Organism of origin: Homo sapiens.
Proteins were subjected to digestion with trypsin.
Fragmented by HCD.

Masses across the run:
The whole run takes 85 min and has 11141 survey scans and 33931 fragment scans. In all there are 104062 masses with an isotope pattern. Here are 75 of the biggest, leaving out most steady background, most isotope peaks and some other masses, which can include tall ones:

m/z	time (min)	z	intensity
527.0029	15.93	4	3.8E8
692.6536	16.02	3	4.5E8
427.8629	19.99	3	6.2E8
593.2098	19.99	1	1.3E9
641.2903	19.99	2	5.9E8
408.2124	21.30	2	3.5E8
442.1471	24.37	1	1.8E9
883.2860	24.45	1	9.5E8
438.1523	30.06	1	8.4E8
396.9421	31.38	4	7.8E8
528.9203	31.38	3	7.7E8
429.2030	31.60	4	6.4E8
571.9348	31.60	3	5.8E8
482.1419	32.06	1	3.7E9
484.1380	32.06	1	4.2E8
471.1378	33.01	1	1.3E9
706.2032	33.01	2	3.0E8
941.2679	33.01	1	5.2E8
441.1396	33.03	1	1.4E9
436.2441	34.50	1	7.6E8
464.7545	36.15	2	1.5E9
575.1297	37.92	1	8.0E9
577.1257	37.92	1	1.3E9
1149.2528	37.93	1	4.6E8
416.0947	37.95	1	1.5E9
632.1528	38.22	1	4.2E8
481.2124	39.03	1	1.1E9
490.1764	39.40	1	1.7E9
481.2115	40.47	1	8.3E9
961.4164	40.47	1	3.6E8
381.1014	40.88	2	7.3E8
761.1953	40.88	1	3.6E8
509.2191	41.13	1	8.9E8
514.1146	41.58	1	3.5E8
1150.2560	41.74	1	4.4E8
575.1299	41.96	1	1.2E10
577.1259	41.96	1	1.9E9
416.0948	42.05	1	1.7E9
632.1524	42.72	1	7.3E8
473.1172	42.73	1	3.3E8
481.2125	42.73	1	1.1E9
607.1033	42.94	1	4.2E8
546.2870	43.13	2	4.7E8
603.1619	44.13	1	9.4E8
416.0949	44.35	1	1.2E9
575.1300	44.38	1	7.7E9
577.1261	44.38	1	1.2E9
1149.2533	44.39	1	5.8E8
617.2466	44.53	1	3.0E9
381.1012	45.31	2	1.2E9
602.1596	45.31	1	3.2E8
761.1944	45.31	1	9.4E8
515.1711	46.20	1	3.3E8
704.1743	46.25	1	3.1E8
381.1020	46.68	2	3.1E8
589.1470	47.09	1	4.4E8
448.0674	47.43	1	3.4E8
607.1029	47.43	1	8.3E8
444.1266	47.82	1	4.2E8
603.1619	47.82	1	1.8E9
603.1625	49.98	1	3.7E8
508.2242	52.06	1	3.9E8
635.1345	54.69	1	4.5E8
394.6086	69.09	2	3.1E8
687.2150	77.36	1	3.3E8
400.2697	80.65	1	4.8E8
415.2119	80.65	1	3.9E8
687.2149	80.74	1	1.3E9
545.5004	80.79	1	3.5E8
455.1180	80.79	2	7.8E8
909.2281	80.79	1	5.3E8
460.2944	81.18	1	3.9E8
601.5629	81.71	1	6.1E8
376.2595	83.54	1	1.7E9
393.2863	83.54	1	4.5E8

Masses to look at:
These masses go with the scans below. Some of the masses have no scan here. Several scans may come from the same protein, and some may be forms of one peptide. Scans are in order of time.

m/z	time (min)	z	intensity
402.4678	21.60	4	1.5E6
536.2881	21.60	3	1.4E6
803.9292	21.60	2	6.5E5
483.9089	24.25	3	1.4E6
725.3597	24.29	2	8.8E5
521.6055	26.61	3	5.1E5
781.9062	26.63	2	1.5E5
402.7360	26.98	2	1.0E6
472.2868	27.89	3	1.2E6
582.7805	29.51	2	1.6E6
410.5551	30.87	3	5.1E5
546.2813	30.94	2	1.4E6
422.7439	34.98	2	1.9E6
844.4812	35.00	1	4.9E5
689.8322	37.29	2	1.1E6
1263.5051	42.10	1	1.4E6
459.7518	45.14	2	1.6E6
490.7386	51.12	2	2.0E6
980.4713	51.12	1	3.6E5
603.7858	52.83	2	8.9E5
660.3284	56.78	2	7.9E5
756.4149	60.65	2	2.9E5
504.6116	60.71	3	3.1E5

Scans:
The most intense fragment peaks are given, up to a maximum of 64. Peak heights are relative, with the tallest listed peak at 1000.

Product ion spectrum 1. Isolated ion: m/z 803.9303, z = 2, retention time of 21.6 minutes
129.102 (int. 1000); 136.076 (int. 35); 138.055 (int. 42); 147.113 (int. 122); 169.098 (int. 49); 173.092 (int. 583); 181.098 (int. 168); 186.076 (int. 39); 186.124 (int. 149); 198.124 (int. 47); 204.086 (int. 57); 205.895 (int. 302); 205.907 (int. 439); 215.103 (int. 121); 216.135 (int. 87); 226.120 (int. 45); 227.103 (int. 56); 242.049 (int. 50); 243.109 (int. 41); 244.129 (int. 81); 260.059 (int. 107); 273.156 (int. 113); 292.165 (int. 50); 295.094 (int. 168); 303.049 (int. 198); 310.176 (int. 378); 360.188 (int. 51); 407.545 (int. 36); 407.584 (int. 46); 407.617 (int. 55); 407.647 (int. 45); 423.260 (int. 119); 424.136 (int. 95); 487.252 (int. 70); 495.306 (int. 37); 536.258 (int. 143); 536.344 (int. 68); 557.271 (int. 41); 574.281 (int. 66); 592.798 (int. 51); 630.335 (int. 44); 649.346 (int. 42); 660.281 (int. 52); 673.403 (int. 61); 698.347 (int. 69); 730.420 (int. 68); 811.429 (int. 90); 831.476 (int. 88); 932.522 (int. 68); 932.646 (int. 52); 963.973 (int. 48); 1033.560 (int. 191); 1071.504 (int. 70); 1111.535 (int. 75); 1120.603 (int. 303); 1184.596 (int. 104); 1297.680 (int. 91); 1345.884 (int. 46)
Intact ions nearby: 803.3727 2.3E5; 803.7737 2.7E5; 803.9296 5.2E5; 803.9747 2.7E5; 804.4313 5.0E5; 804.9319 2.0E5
Suggested sequence: VDSGKSTTTGHLIYK
Posterior probability: 0.99
Interpreted peaks: 129.102 y1-H2O; 310.176 y2; 1120.603 y10; 1033.560 y9; 536.258 b11++; 147.113 y1; 215.103 b2; 423.260 y3; 273.156 int. SGK; 1184.596 b12; 1297.680 b13; 831.476 y7; 487.252 b5; 1071.504 b11; 730.420 y6; 536.344 y4; 932.522 y8; 574.281 b6; 673.403 y5; 360.188 int. SGKS; 592.798 b12++; 292.165 y2-H2O; 649.346 b13++; 136.076 immonium Y

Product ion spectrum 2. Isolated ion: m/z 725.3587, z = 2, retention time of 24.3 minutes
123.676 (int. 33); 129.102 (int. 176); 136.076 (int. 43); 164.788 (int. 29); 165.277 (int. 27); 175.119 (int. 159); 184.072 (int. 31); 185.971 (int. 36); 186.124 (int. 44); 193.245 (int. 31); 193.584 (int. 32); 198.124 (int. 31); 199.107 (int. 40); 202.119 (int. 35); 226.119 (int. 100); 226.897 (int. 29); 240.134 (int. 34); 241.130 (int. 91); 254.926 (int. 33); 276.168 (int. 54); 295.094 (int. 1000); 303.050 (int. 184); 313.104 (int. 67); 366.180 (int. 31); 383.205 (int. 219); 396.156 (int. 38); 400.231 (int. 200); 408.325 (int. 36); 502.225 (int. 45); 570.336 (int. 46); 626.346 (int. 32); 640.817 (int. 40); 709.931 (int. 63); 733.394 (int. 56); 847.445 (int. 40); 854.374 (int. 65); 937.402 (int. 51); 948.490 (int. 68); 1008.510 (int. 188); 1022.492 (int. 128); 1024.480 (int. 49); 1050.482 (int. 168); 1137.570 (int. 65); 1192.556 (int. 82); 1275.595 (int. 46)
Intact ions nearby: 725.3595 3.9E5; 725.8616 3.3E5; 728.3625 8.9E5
Suggested sequence: TRDETNYGIPQR
Posterior probability: 0.99
Interpreted peaks: 383.205 y3-NH3; 400.231 y3; 1050.482 b9; 175.119 y1; 1022.492 a9; 241.130 b2-NH3; 1192.556 y10; 948.490 y8; 733.394 y6; 937.402 b8; 1275.595 b11; 570.336 y5; 502.225 b4; 136.076 immonium Y; 847.445 y7

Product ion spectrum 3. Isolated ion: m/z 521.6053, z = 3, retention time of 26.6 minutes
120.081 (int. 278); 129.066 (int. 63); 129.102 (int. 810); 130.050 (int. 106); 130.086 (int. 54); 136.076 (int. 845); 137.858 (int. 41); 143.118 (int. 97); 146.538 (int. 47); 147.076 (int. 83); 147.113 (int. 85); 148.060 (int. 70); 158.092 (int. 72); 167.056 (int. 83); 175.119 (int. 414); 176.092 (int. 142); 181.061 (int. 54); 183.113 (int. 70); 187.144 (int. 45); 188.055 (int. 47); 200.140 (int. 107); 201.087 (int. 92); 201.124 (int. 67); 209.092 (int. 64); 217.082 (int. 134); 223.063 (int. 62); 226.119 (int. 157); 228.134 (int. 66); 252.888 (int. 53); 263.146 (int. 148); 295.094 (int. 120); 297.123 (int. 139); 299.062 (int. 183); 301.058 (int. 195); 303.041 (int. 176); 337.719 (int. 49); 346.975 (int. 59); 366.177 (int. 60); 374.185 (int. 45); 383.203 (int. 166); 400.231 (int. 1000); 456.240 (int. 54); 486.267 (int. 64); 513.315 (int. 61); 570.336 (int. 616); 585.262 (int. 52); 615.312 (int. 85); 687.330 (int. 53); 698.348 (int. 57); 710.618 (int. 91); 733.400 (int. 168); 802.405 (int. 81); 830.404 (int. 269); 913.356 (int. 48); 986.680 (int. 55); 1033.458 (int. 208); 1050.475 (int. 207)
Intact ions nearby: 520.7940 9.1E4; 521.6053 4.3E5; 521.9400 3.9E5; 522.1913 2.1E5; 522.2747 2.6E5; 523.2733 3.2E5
Relative to scan 2, this peptide measures about 113.09 Da heavier. Recurring here: scan 2's y1, y3, y5 and y6. Shifted by that mass: scan 2's b4 to 615.312 (b5 here).
Suggested sequence: LTRDETNYGIPQR
Posterior probability: 0.99
Interpreted peaks: 400.231 y3; 136.076 immonium Y; 570.336 y5; 175.119 y1; 830.404 b7; 1033.458 b9-NH3; 733.400 y6; 383.203 y3-NH3; 226.119 int. PQ; 615.312 b5; 802.405 a7; 158.092 y1-NH3; 486.267 b4; 513.315 y4; 698.348 b6-H2O; 187.144 a2

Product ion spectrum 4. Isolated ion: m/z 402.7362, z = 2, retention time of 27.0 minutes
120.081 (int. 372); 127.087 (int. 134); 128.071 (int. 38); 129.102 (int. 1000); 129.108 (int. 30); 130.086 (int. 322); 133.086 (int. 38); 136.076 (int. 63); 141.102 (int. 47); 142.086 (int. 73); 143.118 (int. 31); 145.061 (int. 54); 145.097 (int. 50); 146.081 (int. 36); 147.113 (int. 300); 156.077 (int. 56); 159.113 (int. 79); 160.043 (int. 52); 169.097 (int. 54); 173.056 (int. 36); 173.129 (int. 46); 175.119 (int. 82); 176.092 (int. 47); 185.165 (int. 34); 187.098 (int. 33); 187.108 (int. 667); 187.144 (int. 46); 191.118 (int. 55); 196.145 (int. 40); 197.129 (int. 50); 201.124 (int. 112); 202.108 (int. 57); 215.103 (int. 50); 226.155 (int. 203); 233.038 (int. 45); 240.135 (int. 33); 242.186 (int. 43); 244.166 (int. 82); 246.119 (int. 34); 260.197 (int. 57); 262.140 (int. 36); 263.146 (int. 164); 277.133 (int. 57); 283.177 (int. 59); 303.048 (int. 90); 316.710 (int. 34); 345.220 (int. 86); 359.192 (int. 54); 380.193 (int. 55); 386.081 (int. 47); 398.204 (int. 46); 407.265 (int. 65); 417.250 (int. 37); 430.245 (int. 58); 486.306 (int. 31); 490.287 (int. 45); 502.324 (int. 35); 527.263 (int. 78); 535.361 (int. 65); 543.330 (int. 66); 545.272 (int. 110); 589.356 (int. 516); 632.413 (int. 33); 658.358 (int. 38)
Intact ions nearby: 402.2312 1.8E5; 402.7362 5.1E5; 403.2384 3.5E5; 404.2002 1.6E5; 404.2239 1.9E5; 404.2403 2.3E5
Suggested sequence: DGPKFLK
Posterior probability: 0.99
Interpreted peaks: 129.102 y1-H2O; 120.081 immonium F; 130.086 y1-NH3; 147.113 y1; 545.272 b5; 345.220 y6++; 527.263 b5-H2O; 407.265 y3; 535.361 y4; 283.177 int. GPK; 430.245 int. GPKF; 260.197 y2; 380.193 b4-H2O; 145.061 a2; 398.204 b4; 242.186 y2-H2O; 658.358 b6; 173.056 b2; 316.710 y5++; 632.413 y5; 486.306 int. PKFL

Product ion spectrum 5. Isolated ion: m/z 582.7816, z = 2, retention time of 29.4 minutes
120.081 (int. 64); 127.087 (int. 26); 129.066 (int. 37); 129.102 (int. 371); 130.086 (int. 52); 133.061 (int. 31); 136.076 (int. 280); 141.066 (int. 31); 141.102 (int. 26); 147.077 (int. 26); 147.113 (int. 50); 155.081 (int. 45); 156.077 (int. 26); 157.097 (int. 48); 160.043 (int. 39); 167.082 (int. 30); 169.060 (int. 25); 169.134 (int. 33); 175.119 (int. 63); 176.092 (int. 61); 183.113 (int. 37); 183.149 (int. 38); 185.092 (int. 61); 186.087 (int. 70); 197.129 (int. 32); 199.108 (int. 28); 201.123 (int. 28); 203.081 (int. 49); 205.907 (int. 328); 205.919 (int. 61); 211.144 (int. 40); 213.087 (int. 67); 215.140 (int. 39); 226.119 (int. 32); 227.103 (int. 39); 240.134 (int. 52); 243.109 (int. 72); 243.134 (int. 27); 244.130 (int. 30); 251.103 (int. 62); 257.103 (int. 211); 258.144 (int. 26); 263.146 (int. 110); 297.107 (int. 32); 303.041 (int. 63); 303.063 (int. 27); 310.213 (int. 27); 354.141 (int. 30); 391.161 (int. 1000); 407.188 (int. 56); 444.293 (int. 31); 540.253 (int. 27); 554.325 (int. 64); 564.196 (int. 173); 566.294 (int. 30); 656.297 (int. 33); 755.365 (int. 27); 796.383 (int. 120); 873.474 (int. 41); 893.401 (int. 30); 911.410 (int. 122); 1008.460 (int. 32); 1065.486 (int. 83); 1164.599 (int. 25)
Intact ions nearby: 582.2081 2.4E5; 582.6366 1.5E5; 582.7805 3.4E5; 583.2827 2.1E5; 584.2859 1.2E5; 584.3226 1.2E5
Suggested sequence: VGPDTERIYD
Posterior probability: 0.95
Interpreted peaks: 129.102 a2; 136.076 immonium Y; 911.410 y7; 796.383 y6; 1065.486 y9; 157.097 b2; 1008.460 y8; 297.107 y2; 893.401 y7-H2O; 566.294 y4; 755.365 b7

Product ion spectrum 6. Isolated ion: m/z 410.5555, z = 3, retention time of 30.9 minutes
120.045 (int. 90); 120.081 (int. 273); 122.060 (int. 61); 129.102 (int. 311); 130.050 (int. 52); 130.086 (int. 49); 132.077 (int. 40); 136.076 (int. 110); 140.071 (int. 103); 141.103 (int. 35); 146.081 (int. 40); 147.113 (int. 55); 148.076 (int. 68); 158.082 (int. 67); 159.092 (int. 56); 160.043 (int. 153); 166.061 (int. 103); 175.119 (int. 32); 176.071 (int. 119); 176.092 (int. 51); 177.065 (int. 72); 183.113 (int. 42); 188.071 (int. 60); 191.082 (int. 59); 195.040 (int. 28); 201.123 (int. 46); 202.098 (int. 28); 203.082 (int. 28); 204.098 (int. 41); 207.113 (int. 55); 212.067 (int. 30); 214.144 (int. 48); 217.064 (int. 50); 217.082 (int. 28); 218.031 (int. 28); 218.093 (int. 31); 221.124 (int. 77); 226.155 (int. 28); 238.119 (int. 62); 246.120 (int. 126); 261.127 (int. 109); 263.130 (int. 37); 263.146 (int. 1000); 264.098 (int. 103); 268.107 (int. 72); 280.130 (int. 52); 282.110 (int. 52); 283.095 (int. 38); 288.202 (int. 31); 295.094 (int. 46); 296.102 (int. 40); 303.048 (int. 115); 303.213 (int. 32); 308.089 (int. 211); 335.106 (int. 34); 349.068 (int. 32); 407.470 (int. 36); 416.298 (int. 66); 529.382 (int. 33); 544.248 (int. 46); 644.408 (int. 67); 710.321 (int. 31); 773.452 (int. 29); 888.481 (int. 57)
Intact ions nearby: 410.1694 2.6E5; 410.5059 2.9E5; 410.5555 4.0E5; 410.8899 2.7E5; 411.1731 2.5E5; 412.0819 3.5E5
Suggested sequence: NNLDEDLIRK
Posterior probability: 0.90
Interpreted peaks: 129.102 y1-H2O; 644.408 y5; 416.298 y3; 888.481 y7; 147.113 y1; 130.086 y1-NH3; 529.382 y4; 303.213 y2; 212.067 b2-NH3; 773.452 y6

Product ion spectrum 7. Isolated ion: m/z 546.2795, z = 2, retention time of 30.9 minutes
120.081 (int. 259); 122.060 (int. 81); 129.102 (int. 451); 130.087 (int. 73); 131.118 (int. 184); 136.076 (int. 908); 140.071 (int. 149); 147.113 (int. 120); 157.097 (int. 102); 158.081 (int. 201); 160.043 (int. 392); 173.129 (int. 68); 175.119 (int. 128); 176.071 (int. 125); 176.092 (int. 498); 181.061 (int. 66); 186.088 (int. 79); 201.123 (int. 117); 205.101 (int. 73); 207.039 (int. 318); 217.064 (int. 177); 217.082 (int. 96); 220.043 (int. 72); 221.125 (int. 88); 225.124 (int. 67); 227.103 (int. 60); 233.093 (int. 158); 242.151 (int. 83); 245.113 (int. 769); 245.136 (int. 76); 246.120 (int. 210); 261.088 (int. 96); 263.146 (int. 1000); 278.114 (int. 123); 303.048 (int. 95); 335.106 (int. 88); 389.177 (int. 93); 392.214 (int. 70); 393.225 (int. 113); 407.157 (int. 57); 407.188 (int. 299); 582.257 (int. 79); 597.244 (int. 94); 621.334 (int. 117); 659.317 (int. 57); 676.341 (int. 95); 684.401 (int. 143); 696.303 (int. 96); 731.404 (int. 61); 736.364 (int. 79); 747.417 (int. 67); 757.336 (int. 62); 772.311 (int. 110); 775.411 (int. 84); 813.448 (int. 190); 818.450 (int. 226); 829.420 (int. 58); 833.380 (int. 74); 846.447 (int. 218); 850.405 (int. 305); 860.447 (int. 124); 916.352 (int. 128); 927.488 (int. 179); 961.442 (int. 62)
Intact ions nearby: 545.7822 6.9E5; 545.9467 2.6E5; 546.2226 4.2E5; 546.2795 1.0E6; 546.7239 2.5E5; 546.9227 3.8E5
Suggested sequence: LQNDEVAFR
Posterior probability: 0.85
Interpreted peaks: 850.405 y7; 120.081 immonium F; 175.119 y1; 621.334 y5; 393.225 y3; 242.151 b2; 582.257 b5-H2O; 736.364 y6; 833.380 y7-NH3; 225.124 b2-NH3; 961.442 y8-NH3

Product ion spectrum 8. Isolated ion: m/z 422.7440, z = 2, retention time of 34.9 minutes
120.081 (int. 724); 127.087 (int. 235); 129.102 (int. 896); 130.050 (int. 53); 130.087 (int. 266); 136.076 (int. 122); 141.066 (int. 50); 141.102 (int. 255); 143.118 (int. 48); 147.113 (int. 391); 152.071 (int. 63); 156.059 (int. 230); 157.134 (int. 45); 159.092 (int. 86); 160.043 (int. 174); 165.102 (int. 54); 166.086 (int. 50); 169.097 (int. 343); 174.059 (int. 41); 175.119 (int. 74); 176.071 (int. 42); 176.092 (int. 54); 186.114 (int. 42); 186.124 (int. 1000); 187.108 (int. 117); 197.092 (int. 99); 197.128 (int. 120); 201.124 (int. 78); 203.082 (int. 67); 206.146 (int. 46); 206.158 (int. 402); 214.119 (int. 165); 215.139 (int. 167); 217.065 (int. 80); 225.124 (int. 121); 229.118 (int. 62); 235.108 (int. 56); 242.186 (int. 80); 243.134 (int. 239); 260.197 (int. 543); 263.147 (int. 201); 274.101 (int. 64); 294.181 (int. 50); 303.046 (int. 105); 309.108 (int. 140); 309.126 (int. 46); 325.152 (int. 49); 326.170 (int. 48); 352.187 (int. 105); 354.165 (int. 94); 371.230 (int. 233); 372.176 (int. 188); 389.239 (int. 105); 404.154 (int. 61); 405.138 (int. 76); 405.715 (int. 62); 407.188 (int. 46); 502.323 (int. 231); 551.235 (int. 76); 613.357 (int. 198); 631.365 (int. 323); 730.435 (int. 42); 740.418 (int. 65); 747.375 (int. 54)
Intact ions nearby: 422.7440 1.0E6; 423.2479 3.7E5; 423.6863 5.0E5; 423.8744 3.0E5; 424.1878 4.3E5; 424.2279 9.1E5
Suggested sequence: NVELELK
Posterior probability: 0.99
Interpreted peaks: 186.124 a2; 129.102 y1-H2O; 260.197 y2; 147.113 y1; 631.365 y5; 130.087 y1-NH3; 371.230 y3-H2O; 502.323 y4; 613.357 y5-H2O; 372.176 int. ELE; 214.119 b2; 389.239 y3; 197.092 b2-NH3; 354.165 int. ELE-H2O; 242.186 y2-H2O; 325.152 b3-H2O; 730.435 y6

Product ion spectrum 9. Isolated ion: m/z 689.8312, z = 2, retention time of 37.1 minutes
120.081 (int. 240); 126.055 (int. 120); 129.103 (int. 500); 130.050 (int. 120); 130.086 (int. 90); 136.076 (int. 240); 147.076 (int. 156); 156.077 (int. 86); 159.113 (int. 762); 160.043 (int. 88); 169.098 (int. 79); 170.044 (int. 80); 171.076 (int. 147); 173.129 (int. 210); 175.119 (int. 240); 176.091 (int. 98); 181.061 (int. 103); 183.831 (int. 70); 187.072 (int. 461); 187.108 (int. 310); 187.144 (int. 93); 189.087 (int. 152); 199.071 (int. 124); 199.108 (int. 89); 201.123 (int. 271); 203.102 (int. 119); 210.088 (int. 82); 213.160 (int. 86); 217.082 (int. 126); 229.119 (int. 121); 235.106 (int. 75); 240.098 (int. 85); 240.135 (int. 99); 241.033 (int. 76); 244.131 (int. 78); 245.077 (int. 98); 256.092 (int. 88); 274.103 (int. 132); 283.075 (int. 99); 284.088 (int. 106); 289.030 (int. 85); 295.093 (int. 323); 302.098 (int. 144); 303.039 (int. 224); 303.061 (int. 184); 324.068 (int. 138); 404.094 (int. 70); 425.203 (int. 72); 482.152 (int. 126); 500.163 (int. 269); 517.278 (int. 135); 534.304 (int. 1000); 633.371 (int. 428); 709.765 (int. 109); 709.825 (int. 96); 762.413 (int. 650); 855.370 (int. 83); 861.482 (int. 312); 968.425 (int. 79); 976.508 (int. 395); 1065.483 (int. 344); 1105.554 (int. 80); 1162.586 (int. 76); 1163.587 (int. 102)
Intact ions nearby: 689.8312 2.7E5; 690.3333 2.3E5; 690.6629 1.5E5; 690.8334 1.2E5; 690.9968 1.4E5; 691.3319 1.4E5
Suggested sequence: ESGEDVEVPYVR
Posterior probability: 0.99
Interpreted peaks: 534.304 y4; 762.413 y6; 633.371 y5; 976.508 y8; 861.482 y7; 500.163 b5-H2O; 136.076 immonium Y; 175.119 y1; 189.087 a2; 302.098 int. GED; 517.278 y4-NH3; 274.103 b3; 217.082 b2; 199.071 b2-H2O; 284.088 int. GED-H2O; 1163.587 y10 isotope; 256.092 b3-H2O; 1105.554 y9; 1162.586 y10

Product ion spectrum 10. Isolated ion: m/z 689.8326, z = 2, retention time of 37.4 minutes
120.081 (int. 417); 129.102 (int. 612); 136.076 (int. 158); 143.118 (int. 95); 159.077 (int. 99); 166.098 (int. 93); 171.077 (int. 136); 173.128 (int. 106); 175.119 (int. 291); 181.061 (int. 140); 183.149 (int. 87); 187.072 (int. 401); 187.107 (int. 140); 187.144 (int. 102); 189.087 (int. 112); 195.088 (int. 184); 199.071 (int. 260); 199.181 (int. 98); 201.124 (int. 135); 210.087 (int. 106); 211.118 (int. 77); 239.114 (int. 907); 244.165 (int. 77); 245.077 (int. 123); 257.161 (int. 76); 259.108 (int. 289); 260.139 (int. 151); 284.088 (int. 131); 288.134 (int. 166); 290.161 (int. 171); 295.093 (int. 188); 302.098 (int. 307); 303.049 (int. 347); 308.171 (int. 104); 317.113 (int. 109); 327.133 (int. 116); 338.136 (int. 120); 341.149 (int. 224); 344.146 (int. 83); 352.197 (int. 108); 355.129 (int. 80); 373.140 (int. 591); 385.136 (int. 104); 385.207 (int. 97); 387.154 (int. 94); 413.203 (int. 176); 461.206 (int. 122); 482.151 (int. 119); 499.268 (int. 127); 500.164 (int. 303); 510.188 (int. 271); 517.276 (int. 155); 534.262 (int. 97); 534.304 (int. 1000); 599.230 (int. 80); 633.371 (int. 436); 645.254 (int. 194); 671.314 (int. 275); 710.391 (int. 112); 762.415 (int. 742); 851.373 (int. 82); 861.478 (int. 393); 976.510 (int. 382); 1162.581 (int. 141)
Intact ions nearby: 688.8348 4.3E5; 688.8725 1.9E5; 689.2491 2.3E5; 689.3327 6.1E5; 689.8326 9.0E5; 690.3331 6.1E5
The same precursor as scan 9 and at about the same time. Recurring here: scan 9's y1, y4, y5, y6, y7, y8 and y10.
Suggested sequence: ESGEDVEVPYVR
Posterior probability: 0.99
Interpreted peaks: 534.304 y4; 762.415 y6; 633.371 y5; 861.478 y7; 976.510 y8; 302.098 int. GED; 500.164 b5-H2O; 175.119 y1; 199.071 b2-H2O; 136.076 immonium Y; 517.276 y4-NH3; 1162.581 y10; 284.088 int. GED-H2O; 189.087 a2; 385.136 b4-H2O; 344.146 int. EDV; 599.230 b6-H2O; 257.161 y2-NH3

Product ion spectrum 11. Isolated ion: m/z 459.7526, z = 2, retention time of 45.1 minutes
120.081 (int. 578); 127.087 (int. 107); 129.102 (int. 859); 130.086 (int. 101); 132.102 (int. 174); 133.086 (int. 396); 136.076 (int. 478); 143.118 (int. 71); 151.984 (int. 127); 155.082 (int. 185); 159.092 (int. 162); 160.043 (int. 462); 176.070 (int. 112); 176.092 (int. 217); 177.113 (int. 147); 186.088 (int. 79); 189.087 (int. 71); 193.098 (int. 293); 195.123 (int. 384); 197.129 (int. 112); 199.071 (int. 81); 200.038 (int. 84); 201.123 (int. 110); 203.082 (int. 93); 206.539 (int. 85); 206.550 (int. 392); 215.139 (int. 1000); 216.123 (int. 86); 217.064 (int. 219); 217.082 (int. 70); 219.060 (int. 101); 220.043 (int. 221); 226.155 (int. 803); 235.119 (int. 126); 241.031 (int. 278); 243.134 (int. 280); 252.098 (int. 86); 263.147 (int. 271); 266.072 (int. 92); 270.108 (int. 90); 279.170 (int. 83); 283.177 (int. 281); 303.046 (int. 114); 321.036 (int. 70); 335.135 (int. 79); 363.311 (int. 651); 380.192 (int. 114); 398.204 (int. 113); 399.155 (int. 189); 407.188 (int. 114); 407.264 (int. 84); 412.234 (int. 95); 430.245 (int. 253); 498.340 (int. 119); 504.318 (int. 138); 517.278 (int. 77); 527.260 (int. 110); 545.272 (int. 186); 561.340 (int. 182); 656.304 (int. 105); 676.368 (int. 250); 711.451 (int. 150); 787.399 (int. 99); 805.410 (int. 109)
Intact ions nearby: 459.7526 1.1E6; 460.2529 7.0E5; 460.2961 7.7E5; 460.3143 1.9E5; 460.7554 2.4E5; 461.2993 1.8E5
Suggested sequence: LEDGPKFL
Posterior probability: 0.98
Interpreted peaks: 215.139 a2; 120.081 immonium F; 283.177 int. GPK; 243.134 b2; 430.245 int. GPKF; 676.368 y6; 561.340 y5; 132.102 y1; 504.318 y4; 398.204 int. DGPK; 805.410 y7; 787.399 b7; 270.108 int. DGP; 407.264 y3; 279.170 y2

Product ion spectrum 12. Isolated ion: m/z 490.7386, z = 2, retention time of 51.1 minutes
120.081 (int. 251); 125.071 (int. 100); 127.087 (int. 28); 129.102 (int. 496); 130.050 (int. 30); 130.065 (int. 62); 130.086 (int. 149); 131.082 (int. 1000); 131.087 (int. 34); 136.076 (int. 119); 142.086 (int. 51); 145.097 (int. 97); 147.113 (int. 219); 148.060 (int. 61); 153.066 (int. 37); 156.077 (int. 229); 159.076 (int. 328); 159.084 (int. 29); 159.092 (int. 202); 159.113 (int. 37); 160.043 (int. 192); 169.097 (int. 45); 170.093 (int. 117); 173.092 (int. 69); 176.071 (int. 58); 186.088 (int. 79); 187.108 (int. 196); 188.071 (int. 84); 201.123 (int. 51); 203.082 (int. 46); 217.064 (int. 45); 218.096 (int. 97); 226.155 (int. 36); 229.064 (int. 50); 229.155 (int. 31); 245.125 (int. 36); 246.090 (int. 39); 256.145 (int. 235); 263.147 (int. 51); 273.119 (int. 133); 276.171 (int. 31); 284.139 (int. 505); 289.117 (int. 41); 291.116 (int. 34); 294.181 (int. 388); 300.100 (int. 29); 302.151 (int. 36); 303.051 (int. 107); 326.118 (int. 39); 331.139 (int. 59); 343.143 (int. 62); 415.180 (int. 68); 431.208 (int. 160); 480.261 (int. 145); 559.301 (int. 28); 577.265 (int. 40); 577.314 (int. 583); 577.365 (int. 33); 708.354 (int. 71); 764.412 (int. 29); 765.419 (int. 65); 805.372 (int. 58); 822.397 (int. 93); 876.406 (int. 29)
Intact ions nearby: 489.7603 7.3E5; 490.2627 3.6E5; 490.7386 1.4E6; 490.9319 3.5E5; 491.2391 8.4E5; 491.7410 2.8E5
Suggested sequence: SANMPWFK
Posterior probability: 0.99
Interpreted peaks: 131.082 a2; 577.314 y4; 284.139 int. PW; 129.102 y1-H2O; 294.181 y2; 159.076 b2; 120.081 immonium F; 256.145 int. PW-CO; 147.113 y1; 159.092 immonium W; 431.208 int. PWF; 130.086 y1-NH3; 480.261 y3; 273.119 b3; 218.096 int. NM-CO; 822.397 y6; 186.088 int. AN; 708.354 y5; 415.180 int. MPW; 343.143 int. NMP; 805.372 y6-NH3; 246.090 int. NM; 245.125 a3; 276.171 y2-H2O; 876.406 y7-NH3; 559.301 y4-H2O

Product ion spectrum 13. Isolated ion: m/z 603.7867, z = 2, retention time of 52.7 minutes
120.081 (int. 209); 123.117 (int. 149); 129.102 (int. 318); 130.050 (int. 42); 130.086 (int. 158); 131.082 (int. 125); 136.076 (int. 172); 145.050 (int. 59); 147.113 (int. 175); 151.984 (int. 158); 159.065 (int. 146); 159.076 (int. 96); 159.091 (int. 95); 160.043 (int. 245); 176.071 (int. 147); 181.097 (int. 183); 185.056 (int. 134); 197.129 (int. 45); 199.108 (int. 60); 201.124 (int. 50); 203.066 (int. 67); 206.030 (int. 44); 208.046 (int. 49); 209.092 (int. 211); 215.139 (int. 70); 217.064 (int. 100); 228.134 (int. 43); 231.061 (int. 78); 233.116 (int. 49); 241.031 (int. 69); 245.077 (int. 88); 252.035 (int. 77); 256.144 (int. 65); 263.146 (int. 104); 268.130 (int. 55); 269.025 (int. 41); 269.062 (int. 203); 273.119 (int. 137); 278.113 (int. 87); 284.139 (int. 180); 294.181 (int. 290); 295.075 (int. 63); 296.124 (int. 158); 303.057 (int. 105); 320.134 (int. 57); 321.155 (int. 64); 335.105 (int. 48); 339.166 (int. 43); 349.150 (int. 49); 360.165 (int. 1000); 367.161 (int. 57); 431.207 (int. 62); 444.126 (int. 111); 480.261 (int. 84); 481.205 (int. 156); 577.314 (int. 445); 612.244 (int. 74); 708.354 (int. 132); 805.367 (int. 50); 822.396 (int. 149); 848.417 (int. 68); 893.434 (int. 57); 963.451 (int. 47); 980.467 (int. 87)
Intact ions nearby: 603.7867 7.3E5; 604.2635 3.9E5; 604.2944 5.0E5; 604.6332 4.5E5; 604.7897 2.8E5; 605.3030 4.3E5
Compared with scan 12, this peptide measures about 226.10 Da heavier. Recurring here: that scan's y1, y2, y3, y4, y5 and y6.
Suggested sequence: EPSANMPWFK
Posterior probability: 0.99
Interpreted peaks: 577.314 y4; 129.102 y1-H2O; 294.181 y2; 209.092 b2-H2O; 120.081 immonium F; 147.113 y1; 130.086 y1-NH3; 296.124 b3-H2O; 481.205 b5-H2O; 822.396 y6; 273.119 int. SAN; 708.354 y5; 159.091 immonium W; 980.467 y8; 480.261 y3; 612.244 b6-H2O; 431.207 int. PWF; 199.108 a2; 367.161 b4-H2O; 893.434 y7; 805.367 y6-NH3

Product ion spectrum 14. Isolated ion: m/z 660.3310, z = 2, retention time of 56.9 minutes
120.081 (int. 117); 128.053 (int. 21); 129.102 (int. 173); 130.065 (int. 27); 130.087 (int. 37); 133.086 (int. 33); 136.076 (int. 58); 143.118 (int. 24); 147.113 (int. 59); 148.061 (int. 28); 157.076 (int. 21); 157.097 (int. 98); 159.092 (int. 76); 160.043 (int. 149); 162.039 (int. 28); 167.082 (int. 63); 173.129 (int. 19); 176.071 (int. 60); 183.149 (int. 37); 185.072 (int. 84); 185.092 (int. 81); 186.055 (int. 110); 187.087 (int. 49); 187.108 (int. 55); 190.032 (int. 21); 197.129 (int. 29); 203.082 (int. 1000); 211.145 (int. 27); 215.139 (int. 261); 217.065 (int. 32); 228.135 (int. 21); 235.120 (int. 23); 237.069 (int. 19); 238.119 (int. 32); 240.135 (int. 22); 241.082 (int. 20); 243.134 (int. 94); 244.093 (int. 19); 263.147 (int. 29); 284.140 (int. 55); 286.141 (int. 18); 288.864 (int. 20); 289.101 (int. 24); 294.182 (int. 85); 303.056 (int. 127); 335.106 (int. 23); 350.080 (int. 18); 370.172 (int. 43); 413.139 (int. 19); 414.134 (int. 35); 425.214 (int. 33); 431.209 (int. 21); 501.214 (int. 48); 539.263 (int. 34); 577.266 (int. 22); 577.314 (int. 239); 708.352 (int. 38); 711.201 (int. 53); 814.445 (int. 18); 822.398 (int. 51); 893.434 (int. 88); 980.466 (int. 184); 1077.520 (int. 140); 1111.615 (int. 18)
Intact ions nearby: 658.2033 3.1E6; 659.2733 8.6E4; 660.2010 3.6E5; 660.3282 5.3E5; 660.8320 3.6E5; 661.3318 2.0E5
Relative to scan 13, the neutral mass is about 113.09 Da heavier. Shared peaks include that scan's y1, y2, y4, y5, y6, y7 and y8.
Suggested sequence: LEPSANMPWFK
Posterior probability: 0.99
Interpreted peaks: 215.139 a2; 577.314 y4; 980.466 y8; 129.102 y1-H2O; 1077.520 y9; 120.081 immonium F; 243.134 b2; 893.434 y7; 294.182 y2; 159.092 immonium W; 147.113 y1; 822.398 y6; 501.214 int. PSANM; 370.172 int. PSAN; 708.352 y5; 130.087 y1-NH3; 539.263 y9++; 431.209 int. PWF

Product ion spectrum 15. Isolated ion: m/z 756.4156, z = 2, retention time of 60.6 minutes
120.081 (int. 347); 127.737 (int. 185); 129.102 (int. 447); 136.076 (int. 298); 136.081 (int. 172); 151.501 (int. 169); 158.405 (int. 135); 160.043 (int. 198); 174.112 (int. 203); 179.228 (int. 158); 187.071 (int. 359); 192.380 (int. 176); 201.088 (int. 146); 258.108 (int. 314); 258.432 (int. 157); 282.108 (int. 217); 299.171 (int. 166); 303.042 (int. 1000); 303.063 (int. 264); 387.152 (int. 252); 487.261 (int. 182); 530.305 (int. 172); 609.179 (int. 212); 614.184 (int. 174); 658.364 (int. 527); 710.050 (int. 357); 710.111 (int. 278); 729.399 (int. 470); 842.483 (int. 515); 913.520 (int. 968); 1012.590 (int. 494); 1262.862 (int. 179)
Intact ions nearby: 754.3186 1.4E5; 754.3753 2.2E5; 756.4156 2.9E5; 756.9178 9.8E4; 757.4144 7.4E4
Suggested sequence: DAAELVALAQAVNAR
Posterior probability: 0.99
Interpreted peaks: 913.520 y9; 658.364 y6; 842.483 y8; 1012.590 y10; 729.399 y7; 187.071 b2; 258.108 b3; 387.152 b4; 530.305 y5; 299.171 int. QAV; 201.088 int. AE

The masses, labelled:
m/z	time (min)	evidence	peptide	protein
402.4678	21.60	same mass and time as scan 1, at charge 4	VDSGKSTTTGHLIYK	EEF1A1 (or a close relative)
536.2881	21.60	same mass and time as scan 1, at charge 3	VDSGKSTTTGHLIYK	EEF1A1 (or a close relative)
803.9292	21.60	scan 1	VDSGKSTTTGHLIYK	EEF1A1 (or a close relative)
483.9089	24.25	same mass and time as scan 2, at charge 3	TRDETNYGIPQR	RACK1
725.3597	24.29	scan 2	TRDETNYGIPQR	RACK1
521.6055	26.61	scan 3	LTRDETNYGIPQR	RACK1
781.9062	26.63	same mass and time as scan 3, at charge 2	LTRDETNYGIPQR	RACK1
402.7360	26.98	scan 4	DGPKFLK	EEF1A1 (or a close relative)
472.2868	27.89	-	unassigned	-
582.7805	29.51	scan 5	VGPDTERIYD	UBA1
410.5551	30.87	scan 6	NNLDEDLIRK	UBA1
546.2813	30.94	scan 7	LQNDEVAFR	RPS3A
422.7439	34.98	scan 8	NVELELK	CCT7
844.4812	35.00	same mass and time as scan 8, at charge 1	NVELELK	CCT7
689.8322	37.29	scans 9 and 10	ESGEDVEVPYVR	UBA1
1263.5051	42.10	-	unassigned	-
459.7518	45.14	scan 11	LEDGPKFL	EEF1A1 (or a close relative)
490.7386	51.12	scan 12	SANMPWFK	EEF1A1 (or a close relative)
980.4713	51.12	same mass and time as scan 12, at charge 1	SANMPWFK	EEF1A1 (or a close relative)
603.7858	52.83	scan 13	EPSANMPWFK	EEF1A1 (or a close relative)
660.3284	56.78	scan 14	LEPSANMPWFK	EEF1A1 (or a close relative)
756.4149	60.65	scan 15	DAAELVALAQAVNAR	UBA1
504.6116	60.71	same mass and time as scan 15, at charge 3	DAAELVALAQAVNAR	UBA1

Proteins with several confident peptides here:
- Scans 1, 4, 11, 12, 13 and 14: 6 peptides of Elongation factor 1-alpha 1 (EEF1A1, P68104). These scans cover residues 16-30, 202-212 and 387-395 of its 462 residues. Each could also come from a close relative.
- Scans 2 and 3: 2 peptides of Small ribosomal subunit protein RACK1 (RACK1, P63244). These scans cover residues 45-57 of its 317 residues.
- Scans 5, 6, 9, 10 and 15: 4 peptides of Ubiquitin-like modifier-activating enzyme 1 (UBA1, P22314). These scans cover residues 354-368, 376-385, 552-561 and 1043-1054 of its 1058 residues.